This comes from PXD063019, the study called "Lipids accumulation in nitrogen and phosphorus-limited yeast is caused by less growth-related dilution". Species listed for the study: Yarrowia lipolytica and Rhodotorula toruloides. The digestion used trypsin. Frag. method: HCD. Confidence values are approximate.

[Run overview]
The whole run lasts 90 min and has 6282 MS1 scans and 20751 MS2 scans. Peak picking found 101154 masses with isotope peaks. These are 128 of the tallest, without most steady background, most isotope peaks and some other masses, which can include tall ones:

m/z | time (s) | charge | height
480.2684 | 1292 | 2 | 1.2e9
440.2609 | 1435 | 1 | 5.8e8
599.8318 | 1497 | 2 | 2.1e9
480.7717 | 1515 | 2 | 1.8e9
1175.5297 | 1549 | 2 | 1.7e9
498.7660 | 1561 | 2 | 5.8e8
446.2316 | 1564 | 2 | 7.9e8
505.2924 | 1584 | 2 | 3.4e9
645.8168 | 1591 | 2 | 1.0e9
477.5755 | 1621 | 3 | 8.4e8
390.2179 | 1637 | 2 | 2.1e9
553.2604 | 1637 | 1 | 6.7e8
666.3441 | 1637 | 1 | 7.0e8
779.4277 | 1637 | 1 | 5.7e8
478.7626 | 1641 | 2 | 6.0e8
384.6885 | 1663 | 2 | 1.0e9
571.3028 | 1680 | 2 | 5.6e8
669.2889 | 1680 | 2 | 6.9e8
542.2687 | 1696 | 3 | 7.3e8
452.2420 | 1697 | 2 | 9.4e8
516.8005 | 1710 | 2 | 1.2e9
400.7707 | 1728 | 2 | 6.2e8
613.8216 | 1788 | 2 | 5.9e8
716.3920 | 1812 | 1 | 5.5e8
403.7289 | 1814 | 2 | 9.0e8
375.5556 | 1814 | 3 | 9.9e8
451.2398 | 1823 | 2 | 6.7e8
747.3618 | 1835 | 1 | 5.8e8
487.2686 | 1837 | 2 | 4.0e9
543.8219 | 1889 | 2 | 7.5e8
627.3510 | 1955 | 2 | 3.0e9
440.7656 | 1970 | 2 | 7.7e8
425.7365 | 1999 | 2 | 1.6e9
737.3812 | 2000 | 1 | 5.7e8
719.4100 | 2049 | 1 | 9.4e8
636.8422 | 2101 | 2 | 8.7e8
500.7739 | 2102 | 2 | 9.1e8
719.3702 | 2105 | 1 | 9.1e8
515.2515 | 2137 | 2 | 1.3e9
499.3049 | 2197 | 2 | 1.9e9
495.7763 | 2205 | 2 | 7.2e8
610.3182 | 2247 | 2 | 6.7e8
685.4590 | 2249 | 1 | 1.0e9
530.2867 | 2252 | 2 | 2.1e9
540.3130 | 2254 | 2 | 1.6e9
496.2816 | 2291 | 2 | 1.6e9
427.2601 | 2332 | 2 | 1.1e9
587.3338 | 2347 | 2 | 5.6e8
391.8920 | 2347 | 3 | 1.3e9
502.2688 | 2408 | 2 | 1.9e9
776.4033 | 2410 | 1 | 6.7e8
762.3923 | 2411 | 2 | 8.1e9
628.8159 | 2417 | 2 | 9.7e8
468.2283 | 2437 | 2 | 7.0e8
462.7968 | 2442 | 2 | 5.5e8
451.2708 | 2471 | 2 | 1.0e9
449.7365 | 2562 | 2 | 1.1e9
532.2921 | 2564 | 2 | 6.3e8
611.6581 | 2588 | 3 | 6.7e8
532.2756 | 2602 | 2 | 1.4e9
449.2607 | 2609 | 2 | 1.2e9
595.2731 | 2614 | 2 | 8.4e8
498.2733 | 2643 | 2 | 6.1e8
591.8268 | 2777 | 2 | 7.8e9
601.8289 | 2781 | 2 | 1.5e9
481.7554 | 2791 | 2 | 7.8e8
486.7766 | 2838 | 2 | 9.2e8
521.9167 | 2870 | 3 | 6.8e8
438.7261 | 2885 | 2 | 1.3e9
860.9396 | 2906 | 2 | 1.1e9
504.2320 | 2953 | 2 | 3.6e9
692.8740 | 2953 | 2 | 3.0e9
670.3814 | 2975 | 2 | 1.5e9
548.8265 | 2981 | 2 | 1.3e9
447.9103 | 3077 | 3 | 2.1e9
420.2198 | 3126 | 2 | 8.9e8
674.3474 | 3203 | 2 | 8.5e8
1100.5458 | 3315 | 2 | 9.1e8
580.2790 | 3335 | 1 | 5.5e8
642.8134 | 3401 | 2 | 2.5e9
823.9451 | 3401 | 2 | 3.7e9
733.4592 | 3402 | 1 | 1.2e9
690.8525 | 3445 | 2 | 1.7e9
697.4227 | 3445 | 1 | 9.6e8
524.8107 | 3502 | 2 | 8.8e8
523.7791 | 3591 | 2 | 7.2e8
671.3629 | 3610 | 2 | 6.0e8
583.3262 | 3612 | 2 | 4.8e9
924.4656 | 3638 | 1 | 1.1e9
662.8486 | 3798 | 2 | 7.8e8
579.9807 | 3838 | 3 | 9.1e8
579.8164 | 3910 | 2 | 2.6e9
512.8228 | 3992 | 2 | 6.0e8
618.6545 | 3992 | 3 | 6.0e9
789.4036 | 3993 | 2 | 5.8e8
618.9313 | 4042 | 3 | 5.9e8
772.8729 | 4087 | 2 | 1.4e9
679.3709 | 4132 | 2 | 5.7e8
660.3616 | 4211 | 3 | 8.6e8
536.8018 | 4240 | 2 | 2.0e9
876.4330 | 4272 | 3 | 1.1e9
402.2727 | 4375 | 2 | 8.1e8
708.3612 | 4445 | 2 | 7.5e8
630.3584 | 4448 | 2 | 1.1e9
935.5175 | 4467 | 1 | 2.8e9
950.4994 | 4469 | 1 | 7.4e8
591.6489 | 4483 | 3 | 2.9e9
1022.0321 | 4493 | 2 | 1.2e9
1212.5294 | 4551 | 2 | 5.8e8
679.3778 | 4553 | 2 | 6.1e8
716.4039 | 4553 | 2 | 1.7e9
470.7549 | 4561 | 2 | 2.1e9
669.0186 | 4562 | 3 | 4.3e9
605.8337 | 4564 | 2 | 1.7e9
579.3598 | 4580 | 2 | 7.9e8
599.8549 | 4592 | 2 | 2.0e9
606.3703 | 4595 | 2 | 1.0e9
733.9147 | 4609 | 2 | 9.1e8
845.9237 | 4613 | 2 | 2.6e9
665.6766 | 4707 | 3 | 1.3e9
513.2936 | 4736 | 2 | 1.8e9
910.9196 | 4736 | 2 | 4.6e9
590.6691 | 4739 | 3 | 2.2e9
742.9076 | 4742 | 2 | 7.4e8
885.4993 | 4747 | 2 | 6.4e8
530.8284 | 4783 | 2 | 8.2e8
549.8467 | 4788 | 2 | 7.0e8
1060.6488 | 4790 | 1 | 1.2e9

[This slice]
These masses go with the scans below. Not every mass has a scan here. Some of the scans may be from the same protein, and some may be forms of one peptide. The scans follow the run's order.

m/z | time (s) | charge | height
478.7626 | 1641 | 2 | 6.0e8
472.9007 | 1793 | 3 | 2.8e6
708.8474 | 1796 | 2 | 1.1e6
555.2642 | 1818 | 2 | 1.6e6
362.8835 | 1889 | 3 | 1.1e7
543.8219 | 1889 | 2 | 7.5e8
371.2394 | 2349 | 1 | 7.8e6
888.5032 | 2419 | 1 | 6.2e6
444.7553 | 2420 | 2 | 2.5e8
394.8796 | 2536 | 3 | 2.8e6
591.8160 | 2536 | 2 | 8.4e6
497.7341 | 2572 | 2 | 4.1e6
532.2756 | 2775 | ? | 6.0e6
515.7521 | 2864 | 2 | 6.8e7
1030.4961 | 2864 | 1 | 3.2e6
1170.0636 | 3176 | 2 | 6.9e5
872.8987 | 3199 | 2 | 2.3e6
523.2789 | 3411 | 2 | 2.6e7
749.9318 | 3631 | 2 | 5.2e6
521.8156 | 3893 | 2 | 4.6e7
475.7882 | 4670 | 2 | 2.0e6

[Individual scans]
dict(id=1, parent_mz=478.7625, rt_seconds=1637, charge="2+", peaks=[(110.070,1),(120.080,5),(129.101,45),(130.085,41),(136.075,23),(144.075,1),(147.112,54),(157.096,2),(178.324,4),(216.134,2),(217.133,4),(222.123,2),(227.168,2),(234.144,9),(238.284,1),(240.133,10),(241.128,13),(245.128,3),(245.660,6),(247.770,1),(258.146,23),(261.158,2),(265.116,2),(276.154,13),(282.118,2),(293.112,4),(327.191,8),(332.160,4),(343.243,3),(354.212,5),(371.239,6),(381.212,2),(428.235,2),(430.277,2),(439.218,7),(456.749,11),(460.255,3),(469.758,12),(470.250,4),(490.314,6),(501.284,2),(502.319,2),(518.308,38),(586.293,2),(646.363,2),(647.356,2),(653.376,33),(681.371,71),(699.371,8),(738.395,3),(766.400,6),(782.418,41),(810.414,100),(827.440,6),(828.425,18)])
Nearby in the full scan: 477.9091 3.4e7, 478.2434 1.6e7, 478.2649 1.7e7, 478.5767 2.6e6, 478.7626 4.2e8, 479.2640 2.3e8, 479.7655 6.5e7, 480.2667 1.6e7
Explained peaks: 147.112 (y_1), 276.154 (y_2), 439.218 (y_3), 699.371 (y_5), 428.235 (y_6²⁺), 371.239 (b_3), 518.308 (b_4), 681.371 (b_5), 810.414 (b_6), 129.101 (y_1-H2O), 130.085 (y_1-NH3), 258.146 (y_2-H2O), 241.128 (b_2-NH3), 354.212 (b_3-NH3), 501.284 (b_4-NH3), 343.243 (a_3), 490.314 (a_4), 653.376 (a_5), 782.418 (a_6), 469.758 (precursor-H2O²⁺), 470.250 (precursor-NH3²⁺), 261.158 (int(IF)), 265.116 (int(YE-CO)), 293.112 (int(YE)), 120.080 (imm. F), 136.075 (imm. Y)
Sequence: TRIFYEK (0.95)

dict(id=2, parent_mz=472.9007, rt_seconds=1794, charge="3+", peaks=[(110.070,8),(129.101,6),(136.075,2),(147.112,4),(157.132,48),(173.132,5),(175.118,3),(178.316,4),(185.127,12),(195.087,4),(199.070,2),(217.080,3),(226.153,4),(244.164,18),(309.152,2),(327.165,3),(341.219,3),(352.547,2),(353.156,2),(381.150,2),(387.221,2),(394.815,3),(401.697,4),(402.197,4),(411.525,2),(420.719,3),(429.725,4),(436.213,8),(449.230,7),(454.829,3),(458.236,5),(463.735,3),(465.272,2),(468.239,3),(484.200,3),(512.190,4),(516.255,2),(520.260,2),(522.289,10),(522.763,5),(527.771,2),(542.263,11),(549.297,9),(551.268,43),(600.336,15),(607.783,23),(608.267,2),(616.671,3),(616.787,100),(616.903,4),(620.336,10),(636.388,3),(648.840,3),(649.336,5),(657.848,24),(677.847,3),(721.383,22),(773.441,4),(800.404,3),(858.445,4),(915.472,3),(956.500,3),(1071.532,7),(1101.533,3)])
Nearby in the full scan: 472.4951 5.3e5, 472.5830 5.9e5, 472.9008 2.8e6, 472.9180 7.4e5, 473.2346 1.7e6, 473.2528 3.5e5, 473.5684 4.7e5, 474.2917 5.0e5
Explained peaks: 175.118 (y_1), 436.213 (y_4), 549.297 (y_5), 620.336 (y_6), 721.383 (y_7), 858.445 (y_8), 429.725 (y_8²⁺), 915.472 (y_9), 458.236 (y_9²⁺), 522.763 (y_10²⁺), 1101.533 (y_11), 551.268 (y_11²⁺), 616.787 (y_12²⁺), 411.525 (y_12³⁺), 185.127 (b_2), 420.719 (y_8-H2O²⁺), 449.230 (y_9-H2O²⁺), 542.263 (y_11-H2O²⁺), 607.783 (y_12-H2O²⁺), 608.267 (y_12-NH3²⁺), 157.132 (a_2), 195.087 (int(GH)), 381.150 (int(GEGH)), 110.070 (imm. H)
Sequence: AIMGEGHTALSSSR (0.99)

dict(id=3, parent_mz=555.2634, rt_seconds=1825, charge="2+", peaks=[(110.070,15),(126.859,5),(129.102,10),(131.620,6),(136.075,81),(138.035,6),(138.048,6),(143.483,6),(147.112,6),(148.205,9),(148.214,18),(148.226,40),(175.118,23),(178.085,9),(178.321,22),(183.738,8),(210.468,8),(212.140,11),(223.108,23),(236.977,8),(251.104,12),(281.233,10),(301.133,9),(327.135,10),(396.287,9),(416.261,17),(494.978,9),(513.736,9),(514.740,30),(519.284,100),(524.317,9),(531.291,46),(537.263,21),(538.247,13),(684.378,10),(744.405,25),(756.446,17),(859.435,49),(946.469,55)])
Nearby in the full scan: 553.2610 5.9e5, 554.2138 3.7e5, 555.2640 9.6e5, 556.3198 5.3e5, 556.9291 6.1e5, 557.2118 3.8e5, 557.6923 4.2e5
Explained peaks: 175.118 (y_1), 416.261 (y_3), 531.291 (y_4), 744.405 (y_6), 859.435 (y_7), 946.469 (y_8), 251.104 (b_2), 223.108 (a_2), 136.075 (imm. Y)
Sequence: YSDNVDLQR (0.99)

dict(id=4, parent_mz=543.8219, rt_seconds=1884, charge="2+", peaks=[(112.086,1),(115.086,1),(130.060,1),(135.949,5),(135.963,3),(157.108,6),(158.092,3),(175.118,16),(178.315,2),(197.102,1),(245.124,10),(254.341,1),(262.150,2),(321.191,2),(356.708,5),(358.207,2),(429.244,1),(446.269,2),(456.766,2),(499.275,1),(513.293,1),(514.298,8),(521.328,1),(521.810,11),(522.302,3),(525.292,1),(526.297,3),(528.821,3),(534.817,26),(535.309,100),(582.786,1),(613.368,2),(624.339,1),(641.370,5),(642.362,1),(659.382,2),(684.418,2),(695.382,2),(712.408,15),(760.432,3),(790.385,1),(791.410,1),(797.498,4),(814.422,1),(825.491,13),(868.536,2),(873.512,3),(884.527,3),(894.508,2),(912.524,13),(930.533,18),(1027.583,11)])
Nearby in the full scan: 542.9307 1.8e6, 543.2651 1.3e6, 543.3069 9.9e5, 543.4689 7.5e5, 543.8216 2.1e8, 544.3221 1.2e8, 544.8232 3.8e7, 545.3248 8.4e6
Explained peaks: 175.118 (y_1), 262.150 (y_2), 446.269 (y_4), 659.382 (y_6), 760.432 (y_7), 873.512 (y_8), 930.533 (y_9), 641.370 (b_6), 321.191 (b_6²⁺), 712.408 (b_7), 356.708 (b_7²⁺), 825.491 (b_8), 912.524 (b_9), 456.766 (b_9²⁺), 157.108 (y_1-H2O), 158.092 (y_1-NH3), 245.124 (y_2-NH3), 358.207 (y_3-NH3), 429.244 (y_4-NH3), 197.102 (b_2-NH3), 624.339 (b_6-NH3), 695.382 (b_7-NH3), 894.508 (b_9-H2O), 684.418 (a_7), 797.498 (a_8), 884.527 (a_9), 534.817 (precursor-H2O²⁺), 535.309 (precursor-NH3²⁺), 112.086 (imm. R-NH3)
Sequence: RGLTNVAISR (0.99)

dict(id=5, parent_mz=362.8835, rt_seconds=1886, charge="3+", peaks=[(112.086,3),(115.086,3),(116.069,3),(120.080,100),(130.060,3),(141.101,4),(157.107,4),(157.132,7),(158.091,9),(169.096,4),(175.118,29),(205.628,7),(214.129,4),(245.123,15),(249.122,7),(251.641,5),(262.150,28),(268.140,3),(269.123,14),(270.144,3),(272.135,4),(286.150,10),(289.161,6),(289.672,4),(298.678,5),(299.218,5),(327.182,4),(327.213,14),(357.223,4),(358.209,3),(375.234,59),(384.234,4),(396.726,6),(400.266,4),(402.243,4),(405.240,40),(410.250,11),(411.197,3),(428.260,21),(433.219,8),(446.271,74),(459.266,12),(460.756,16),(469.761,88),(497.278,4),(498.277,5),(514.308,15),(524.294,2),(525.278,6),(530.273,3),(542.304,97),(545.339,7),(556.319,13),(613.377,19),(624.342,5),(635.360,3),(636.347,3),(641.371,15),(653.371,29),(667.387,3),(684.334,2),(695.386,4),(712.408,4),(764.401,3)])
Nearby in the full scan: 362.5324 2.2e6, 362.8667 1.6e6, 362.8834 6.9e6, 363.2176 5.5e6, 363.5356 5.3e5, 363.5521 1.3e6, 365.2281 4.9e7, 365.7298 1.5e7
The same neutral mass as scan 4, at another charge and at about the same time. The peaks in common include scan 4's b_6, b_7, y_1, y_2 and y_4.
Explained peaks: 175.118 (y_1), 262.150 (y_2), 375.234 (y_3), 446.271 (y_4), 545.339 (y_5), 214.129 (b_2), 327.213 (b_3), 428.260 (b_4), 542.304 (b_5), 641.371 (b_6), 712.408 (b_7), 157.107 (y_1-H2O), 158.091 (y_1-NH3), 245.123 (y_2-NH3), 357.223 (y_3-H2O), 358.209 (y_3-NH3), 410.250 (b_4-H2O), 205.628 (b_4-H2O²⁺), 524.294 (b_5-H2O), 525.278 (b_5-NH3), 624.342 (b_6-NH3), 695.386 (b_7-NH3), 299.218 (a_3), 400.266 (a_4), 514.308 (a_5), 613.377 (a_6), 112.086 (imm. R-NH3)
Sequence: RGLTNVAISR (0.99)

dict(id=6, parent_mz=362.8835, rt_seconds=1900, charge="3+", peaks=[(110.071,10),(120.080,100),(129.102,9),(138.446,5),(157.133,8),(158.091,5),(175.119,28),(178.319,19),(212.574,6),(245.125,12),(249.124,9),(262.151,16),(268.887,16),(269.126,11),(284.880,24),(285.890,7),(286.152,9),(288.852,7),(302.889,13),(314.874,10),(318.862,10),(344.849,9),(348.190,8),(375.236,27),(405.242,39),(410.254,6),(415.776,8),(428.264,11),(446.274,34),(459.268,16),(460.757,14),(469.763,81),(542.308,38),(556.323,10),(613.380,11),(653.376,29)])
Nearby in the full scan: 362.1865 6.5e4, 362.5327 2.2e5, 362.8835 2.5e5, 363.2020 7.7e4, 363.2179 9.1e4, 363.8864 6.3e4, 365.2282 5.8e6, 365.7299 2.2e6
The same precursor as scan 5 and at about the same time. Shared peaks include that scan's b_4, b_5, y_1, y_2, y_3 and y_4.
Explained peaks: 175.119 (y_1), 262.151 (y_2), 375.236 (y_3), 446.274 (y_4), 428.264 (b_4), 542.308 (b_5), 158.091 (y_1-NH3), 245.125 (y_2-NH3), 410.254 (b_4-H2O)
Sequence: RGLTNVAISR (0.99)

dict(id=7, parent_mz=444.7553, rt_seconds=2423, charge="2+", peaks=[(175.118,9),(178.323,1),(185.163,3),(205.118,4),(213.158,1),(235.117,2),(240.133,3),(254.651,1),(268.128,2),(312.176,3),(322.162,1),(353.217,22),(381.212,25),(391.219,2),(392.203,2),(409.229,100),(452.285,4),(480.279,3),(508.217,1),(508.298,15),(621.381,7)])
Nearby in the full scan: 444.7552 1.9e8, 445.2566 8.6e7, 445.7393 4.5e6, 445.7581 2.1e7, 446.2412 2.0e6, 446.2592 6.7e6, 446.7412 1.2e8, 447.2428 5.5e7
Explained peaks: 175.118 (y_1), 312.176 (y_2), 409.229 (y_3), 508.298 (y_4), 254.651 (y_4²⁺), 621.381 (y_5), 268.128 (b_3), 381.212 (b_4), 480.279 (b_5), 391.219 (y_3-H2O), 392.203 (y_3-NH3), 240.133 (a_3), 353.217 (a_4), 452.285 (a_5), 185.163 (int(VL-CO)), 213.158 (int(VL)), 235.117 (int(PH))
Sequence: (pyro)-QGVLVPHR (0.99)

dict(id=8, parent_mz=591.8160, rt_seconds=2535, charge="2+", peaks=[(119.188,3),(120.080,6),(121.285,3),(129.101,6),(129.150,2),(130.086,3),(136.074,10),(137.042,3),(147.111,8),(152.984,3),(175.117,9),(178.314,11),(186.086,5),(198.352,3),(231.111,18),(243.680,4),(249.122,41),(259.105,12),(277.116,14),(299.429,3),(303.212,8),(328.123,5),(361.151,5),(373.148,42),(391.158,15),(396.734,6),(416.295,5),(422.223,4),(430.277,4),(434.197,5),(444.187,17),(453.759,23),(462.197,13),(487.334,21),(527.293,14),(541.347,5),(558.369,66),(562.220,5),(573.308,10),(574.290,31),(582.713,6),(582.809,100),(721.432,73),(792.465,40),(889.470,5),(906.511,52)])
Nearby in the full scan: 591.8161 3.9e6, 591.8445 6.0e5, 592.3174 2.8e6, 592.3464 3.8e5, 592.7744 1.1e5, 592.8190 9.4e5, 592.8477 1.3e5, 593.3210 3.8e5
Explained peaks: 147.111 (y_1), 303.212 (y_2), 416.295 (y_3), 487.334 (y_4), 558.369 (y_5), 721.432 (y_6), 792.465 (y_7), 396.734 (y_7²⁺), 906.511 (y_8), 453.759 (y_8²⁺), 527.293 (y_9²⁺), 277.116 (b_2), 391.158 (b_3), 462.197 (b_4), 129.101 (y_1-H2O), 130.086 (y_1-NH3), 541.347 (y_5-NH3), 259.105 (b_2-H2O), 373.148 (b_3-H2O), 444.187 (b_4-H2O), 249.122 (a_2), 434.197 (a_4), 582.809 (precursor-H2O²⁺), 186.086 (int(NA)), 120.080 (imm. F), 136.074 (imm. Y)
Sequence: EFNAYAALRK (0.99)

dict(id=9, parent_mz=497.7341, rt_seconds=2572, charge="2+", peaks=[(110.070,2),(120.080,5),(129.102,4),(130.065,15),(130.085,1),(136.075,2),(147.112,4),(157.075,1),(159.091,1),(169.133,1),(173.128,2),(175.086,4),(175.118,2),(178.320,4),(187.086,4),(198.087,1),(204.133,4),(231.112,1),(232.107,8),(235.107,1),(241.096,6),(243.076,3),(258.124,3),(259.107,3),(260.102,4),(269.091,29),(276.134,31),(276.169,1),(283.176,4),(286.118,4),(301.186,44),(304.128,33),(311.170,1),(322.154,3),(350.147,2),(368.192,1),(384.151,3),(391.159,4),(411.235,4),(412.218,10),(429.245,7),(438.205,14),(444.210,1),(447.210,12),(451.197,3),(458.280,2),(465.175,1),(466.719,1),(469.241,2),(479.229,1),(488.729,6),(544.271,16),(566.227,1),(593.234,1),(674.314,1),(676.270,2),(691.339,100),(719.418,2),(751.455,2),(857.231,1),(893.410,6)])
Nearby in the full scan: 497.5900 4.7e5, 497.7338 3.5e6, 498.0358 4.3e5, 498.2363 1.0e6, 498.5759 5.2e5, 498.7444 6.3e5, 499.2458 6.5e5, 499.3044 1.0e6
Explained peaks: 147.112 (y_1), 204.133 (y_2), 301.186 (y_3), 429.245 (y_4), 544.271 (y_5), 691.339 (y_6), 893.410 (y_7), 447.210 (y_7²⁺), 304.128 (b_2), 451.197 (b_3), 566.227 (b_4), 129.102 (y_1-H2O), 130.085 (y_1-NH3), 283.176 (y_3-H2O), 411.235 (y_4-H2O), 412.218 (y_4-NH3), 674.314 (y_6-NH3), 438.205 (y_7-H2O²⁺), 286.118 (b_2-H2O), 676.270 (b_5-H2O), 276.134 (a_2), 488.729 (precursor-H2O²⁺), 322.154 (int(W(ox)F-CO)), 350.147 (int(W(ox)F)), 391.159 (int(FDQ)), 465.175 (int(W(ox)FD)), 593.234 (int(W(ox)FDQ)), 120.080 (imm. F), 159.091 (imm. W)
Sequence: TW(ox)FDQPGK (0.90)

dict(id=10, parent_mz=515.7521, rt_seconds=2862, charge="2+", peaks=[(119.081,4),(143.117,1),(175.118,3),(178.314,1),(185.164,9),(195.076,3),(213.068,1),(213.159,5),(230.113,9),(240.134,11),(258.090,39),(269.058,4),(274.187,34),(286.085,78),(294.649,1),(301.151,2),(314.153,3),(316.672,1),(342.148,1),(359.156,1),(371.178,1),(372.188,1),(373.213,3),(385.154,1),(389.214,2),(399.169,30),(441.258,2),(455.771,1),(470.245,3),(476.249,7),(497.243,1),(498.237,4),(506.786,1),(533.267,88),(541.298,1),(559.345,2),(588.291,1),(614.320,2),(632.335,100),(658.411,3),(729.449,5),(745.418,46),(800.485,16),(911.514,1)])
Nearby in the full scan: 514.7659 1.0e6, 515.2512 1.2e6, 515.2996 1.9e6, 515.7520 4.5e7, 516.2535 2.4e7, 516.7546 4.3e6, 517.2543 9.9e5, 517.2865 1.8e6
Explained peaks: 175.118 (y_1), 274.187 (y_2), 389.214 (y_3), 476.249 (y_4), 533.267 (y_5), 632.335 (y_6), 316.672 (y_6²⁺), 745.418 (y_7), 373.213 (y_7²⁺), 286.085 (b_2), 399.169 (b_3), 498.237 (b_4), 372.188 (y_3-NH3), 230.113 (y_4-NH3²⁺), 614.320 (y_6-H2O), 258.090 (a_2), 371.178 (a_3), 470.245 (a_4), 185.164 (int(IV-CO)), 213.159 (int(IV)), 314.153 (int(C(nem)I-CO)), 342.148 (int(C(nem)I)), 359.156 (int(VGSD))
Sequence: GC(nem)IVGSDVR (0.99)

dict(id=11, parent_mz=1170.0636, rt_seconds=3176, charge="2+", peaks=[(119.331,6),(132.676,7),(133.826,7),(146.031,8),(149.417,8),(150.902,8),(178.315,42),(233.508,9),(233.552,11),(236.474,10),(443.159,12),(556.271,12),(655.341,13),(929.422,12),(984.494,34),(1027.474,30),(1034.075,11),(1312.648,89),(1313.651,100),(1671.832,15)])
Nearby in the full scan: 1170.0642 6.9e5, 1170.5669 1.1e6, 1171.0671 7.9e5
Explained peaks: none made
Sequence: no confident match

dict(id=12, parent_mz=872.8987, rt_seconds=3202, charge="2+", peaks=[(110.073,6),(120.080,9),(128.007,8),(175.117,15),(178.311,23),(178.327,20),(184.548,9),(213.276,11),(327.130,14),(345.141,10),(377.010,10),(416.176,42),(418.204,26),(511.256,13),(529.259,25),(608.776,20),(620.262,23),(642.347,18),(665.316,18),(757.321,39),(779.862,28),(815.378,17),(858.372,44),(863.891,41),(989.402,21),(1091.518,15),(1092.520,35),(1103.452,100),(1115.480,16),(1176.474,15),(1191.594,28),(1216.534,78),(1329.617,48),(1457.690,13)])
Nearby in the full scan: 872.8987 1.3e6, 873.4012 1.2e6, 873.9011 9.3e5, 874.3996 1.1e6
Explained peaks: 175.117 (y_1), 418.204 (y_3), 620.262 (y_5), 757.321 (y_6), 858.372 (y_7), 989.402 (y_8), 1103.452 (y_9), 1216.534 (y_10), 608.776 (y_10²⁺), 1329.617 (y_11), 665.316 (y_11²⁺), 1457.690 (y_13), 779.862 (y_14²⁺), 815.378 (y_15²⁺), 345.141 (b_4), 416.176 (b_5), 529.259 (b_6), 642.347 (b_7), 327.130 (b_4-H2O), 511.256 (b_6-H2O), 863.891 (precursor-H2O²⁺), 110.073 (imm. H)
Sequence: N(deam)ATGALLNMTHSDENR (0.99)

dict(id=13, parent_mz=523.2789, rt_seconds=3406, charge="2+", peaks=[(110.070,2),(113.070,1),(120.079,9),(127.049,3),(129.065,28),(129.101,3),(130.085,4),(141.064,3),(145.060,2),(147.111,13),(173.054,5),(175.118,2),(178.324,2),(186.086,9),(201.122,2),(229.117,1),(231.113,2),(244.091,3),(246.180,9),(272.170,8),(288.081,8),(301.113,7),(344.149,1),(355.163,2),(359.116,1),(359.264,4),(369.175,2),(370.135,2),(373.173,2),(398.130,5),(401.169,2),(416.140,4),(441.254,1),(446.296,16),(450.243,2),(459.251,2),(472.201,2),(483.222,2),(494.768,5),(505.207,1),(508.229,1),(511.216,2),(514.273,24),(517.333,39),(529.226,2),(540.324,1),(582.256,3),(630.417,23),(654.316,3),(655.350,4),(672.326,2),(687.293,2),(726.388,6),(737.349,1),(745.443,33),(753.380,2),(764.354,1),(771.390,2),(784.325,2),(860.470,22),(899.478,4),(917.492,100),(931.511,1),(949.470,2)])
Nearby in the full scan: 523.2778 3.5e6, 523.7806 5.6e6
Explained peaks: 147.111 (y_1), 246.180 (y_2), 359.264 (y_3), 446.296 (y_4), 517.333 (y_5), 630.417 (y_6), 745.443 (y_7), 860.470 (y_8), 917.492 (y_9), 459.251 (y_9²⁺), 494.768 (y_10²⁺), 129.065 (b_2), 186.086 (b_3), 301.113 (b_4), 416.140 (b_5), 529.226 (b_6), 687.293 (b_8), 129.101 (y_1-H2O), 130.085 (y_1-NH3), 899.478 (y_9-H2O), 450.243 (y_9-H2O²⁺), 398.130 (b_5-H2O), 511.216 (b_6-H2O), 582.256 (b_7-H2O), 514.273 (precursor-H2O²⁺), 145.060 (int(GD-CO)), 173.054 (int(GD)), 201.122 (int(SL)), 229.117 (int(DL)), 244.091 (int(AGD)), 288.081 (int(GDD)), 359.116 (int(AGDD))
Sequence: GAGDDLASLVK (0.99)

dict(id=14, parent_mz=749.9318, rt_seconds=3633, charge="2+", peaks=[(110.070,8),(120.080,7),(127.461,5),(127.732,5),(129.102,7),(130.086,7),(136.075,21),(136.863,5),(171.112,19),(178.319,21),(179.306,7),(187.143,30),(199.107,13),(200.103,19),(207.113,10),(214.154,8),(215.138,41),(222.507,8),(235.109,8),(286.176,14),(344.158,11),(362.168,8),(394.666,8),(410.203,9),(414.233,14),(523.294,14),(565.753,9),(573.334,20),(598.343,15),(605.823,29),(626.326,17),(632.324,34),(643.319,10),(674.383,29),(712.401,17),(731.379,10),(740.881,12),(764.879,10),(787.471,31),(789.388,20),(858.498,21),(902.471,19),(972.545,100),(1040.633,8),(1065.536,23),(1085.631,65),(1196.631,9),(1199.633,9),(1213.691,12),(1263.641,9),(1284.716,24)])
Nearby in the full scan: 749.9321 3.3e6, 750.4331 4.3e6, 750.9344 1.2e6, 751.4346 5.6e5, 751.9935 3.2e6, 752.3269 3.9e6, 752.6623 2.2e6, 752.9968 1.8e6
Explained peaks: 573.334 (y_5), 674.383 (y_6), 787.471 (y_7), 858.498 (y_8), 972.545 (y_9), 1085.631 (y_10), 1213.691 (y_11), 1284.716 (y_12), 215.138 (b_2), 286.176 (b_3), 414.233 (b_4), 712.401 (b_7), 129.102 (y_1-H2O), 130.086 (y_1-NH3), 598.343 (y_11-H2O²⁺), 187.143 (a_2), 200.103 (int(AQ))
Sequence: TLAQINALTGQQLK (0.99)

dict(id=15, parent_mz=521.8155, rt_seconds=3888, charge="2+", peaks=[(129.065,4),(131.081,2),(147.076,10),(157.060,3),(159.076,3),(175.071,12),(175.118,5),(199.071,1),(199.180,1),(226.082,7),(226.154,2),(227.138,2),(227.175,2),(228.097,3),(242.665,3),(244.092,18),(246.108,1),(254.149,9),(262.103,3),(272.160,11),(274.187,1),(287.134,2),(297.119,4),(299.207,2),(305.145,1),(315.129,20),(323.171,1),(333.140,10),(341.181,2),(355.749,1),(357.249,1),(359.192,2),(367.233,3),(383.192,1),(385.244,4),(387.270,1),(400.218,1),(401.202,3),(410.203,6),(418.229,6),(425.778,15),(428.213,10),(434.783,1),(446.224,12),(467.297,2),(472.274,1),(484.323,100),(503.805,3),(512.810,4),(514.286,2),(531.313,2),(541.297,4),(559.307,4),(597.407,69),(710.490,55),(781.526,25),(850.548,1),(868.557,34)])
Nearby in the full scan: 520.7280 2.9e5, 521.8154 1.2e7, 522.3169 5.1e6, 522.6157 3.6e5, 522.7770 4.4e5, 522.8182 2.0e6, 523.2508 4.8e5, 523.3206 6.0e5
Explained peaks: 175.118 (y_1), 274.187 (y_2), 387.270 (y_3), 484.323 (y_4), 597.407 (y_5), 299.207 (y_5²⁺), 710.490 (y_6), 355.749 (y_6²⁺), 781.526 (y_7), 868.557 (y_8), 434.783 (y_8²⁺), 175.071 (b_2), 262.103 (b_3), 333.140 (b_4), 446.224 (b_5), 559.307 (b_6), 467.297 (y_4-NH3), 850.548 (y_8-H2O), 425.778 (y_8-H2O²⁺), 157.060 (b_2-H2O), 244.092 (b_3-H2O), 315.129 (b_4-H2O), 428.213 (b_5-H2O), 541.297 (b_6-H2O), 147.076 (a_2), 305.145 (a_4), 418.229 (a_5), 531.313 (a_6), 512.810 (precursor-H2O²⁺), 131.081 (int(SA-CO)), 159.076 (int(SA)), 199.180 (int(IL-CO)), 227.175 (int(IL)), 228.097 (int(SSA-H2O)), 246.108 (int(SSA)), 254.149 (int(SAI-H2O)), 272.160 (int(SAI)), 359.192 (int(SSAI)), 385.244 (int(SAIL))
Sequence: SSSAILPLVR (0.50); or SSSALLPLVR (0.50)
Leucine and isoleucine cannot be told apart here.

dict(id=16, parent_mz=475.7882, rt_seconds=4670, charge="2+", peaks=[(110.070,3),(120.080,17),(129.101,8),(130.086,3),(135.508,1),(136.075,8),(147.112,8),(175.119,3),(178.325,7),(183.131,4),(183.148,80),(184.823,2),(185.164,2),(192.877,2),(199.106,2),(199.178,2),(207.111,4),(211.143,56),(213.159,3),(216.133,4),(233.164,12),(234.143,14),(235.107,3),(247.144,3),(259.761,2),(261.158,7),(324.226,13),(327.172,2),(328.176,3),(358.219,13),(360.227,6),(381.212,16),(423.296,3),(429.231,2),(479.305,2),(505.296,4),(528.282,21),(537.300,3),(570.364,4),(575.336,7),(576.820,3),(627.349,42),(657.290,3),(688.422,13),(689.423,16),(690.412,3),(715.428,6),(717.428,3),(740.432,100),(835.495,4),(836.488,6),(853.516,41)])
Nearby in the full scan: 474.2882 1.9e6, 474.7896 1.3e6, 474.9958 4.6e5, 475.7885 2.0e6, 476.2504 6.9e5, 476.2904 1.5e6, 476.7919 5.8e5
Explained peaks: 147.112 (y_1), 234.143 (y_2), 381.212 (y_3), 528.282 (y_4), 627.349 (y_5), 740.432 (y_6), 853.516 (y_7), 211.143 (b_2), 324.226 (b_3), 423.296 (b_4), 570.364 (b_5), 717.428 (b_6), 129.101 (y_1-H2O), 130.086 (y_1-NH3), 216.133 (y_2-H2O), 836.488 (y_7-NH3), 183.148 (a_2), 185.164 (int(IV-CO)), 207.111 (int(FS-CO)), 213.159 (int(IV)), 235.107 (int(FS)), 247.144 (int(VF)), 360.227 (int(IVF)), 120.080 (imm. F)
Sequence: PLIVFFSK (0.99)

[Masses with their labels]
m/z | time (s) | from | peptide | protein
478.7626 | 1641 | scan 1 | TRIFYEK | 40S ribosomal protein S6 (A0A061BFS2)
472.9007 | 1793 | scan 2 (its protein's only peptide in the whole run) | AIMGEGHTALSSSR | BY PROTMAP: gi|749841510|gb|KIJ16536.1| L-arabinose isomerase [Paxillus involutus ATCC 200175] (A0A0K3CCZ6) (rests on one peptide)
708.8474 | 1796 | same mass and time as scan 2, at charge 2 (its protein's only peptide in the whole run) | AIMGEGHTALSSSR | BY PROTMAP: gi|749841510|gb|KIJ16536.1| L-arabinose isomerase [Paxillus involutus ATCC 200175] (A0A0K3CCZ6) (rests on one peptide)
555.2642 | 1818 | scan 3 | YSDNVDLQR | Vacuolar protein 8 (A0A061BIJ2)
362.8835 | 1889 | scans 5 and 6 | RGLTNVAISR | 2-oxoglutarate dehydrogenase, mitochondrial (A0A0K3CN74)
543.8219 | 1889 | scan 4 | RGLTNVAISR | 2-oxoglutarate dehydrogenase, mitochondrial (A0A0K3CN74)
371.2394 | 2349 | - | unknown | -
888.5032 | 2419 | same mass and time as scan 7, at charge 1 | (pyro)-QGVLVPHR | 40S ribosomal protein S6 (A0A061BFS2)
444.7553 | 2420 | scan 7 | (pyro)-QGVLVPHR | 40S ribosomal protein S6 (A0A061BFS2)
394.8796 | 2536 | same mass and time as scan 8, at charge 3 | EFNAYAALRK | BY PROTMAP: gi|472587440|gb|EMS24939.1| 60S ribosomal protein l13 [Rhodosporidium toruloides NP11] (A0A0K3CAL3)
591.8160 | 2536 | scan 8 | EFNAYAALRK | BY PROTMAP: gi|472587440|gb|EMS24939.1| 60S ribosomal protein l13 [Rhodosporidium toruloides NP11] (A0A0K3CAL3)
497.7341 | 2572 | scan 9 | TW(ox)FDQPGK | BY PROTMAP: gi|472587440|gb|EMS24939.1| 60S ribosomal protein l13 [Rhodosporidium toruloides NP11] (A0A0K3CAL3)
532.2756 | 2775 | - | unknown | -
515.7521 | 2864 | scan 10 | GC(nem)IVGSDVR | 40S ribosomal protein S6 (A0A061BFS2)
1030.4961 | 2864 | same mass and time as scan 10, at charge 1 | GC(nem)IVGSDVR | 40S ribosomal protein S6 (A0A061BFS2)
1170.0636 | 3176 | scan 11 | unknown | -
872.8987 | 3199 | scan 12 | N(deam)ATGALLNMTHSDENR | Vacuolar protein 8 (A0A061BIJ2)
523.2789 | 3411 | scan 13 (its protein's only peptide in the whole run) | GAGDDLASLVK | BY PROTMAP: gi|472587362|gb|EMS24861.1| cellular morphogenesis-related protein [Rhodosporidium toruloides NP11] gi|647401291|emb|CDR47422.1| RHTO0S14e03532g1_1 [Rhodosporidium toruloides] (A0A0K3CAP3) (rests on one peptide)
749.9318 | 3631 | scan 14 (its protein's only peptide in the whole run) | TLAQINALTGQQLK | Mug135-like C-terminal domain-containing protein (A0A2T0A0W1) (rests on one peptide)
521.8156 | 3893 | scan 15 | SSSAILPLVR (I or L uncertain) | Vacuolar protein 8 (A0A061BIJ2)
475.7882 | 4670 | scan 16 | PLIVFFSK | 2-oxoglutarate dehydrogenase, mitochondrial (A0A0K3CN74)

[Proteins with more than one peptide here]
- Scans 1, 7 and 10: 3 peptides of 40S ribosomal protein S6 (RHTO0S_20e01816g, A0A061BFS2). These scans cover residues 24-30, 65-72 and 99-107 of its 238 residues.
- Scans 3, 12 and 15: 3 peptides of Vacuolar protein 8 (RHTO0S_33e00584g, A0A061BIJ2). These scans cover residues 58-66, 187-202 and 506-515 of its 560 residues.
- Scans 4, 5, 6 and 16: 2 peptides of 2-oxoglutarate dehydrogenase, mitochondrial (FGENESH: predicted gene_11.277, A0A0K3CN74). These scans cover residues 955-962 and 1022-1031 of its 1141 residues.
- Scans 8 and 9: 2 peptides of BY PROTMAP: gi|472587440|gb|EMS24939.1| 60S ribosomal protein l13 [Rhodosporidium toruloides NP11] (FGENESH: predicted gene_2.717, A0A0K3CAL3). These scans cover residues 30-37 and 181-190 of its 217 residues.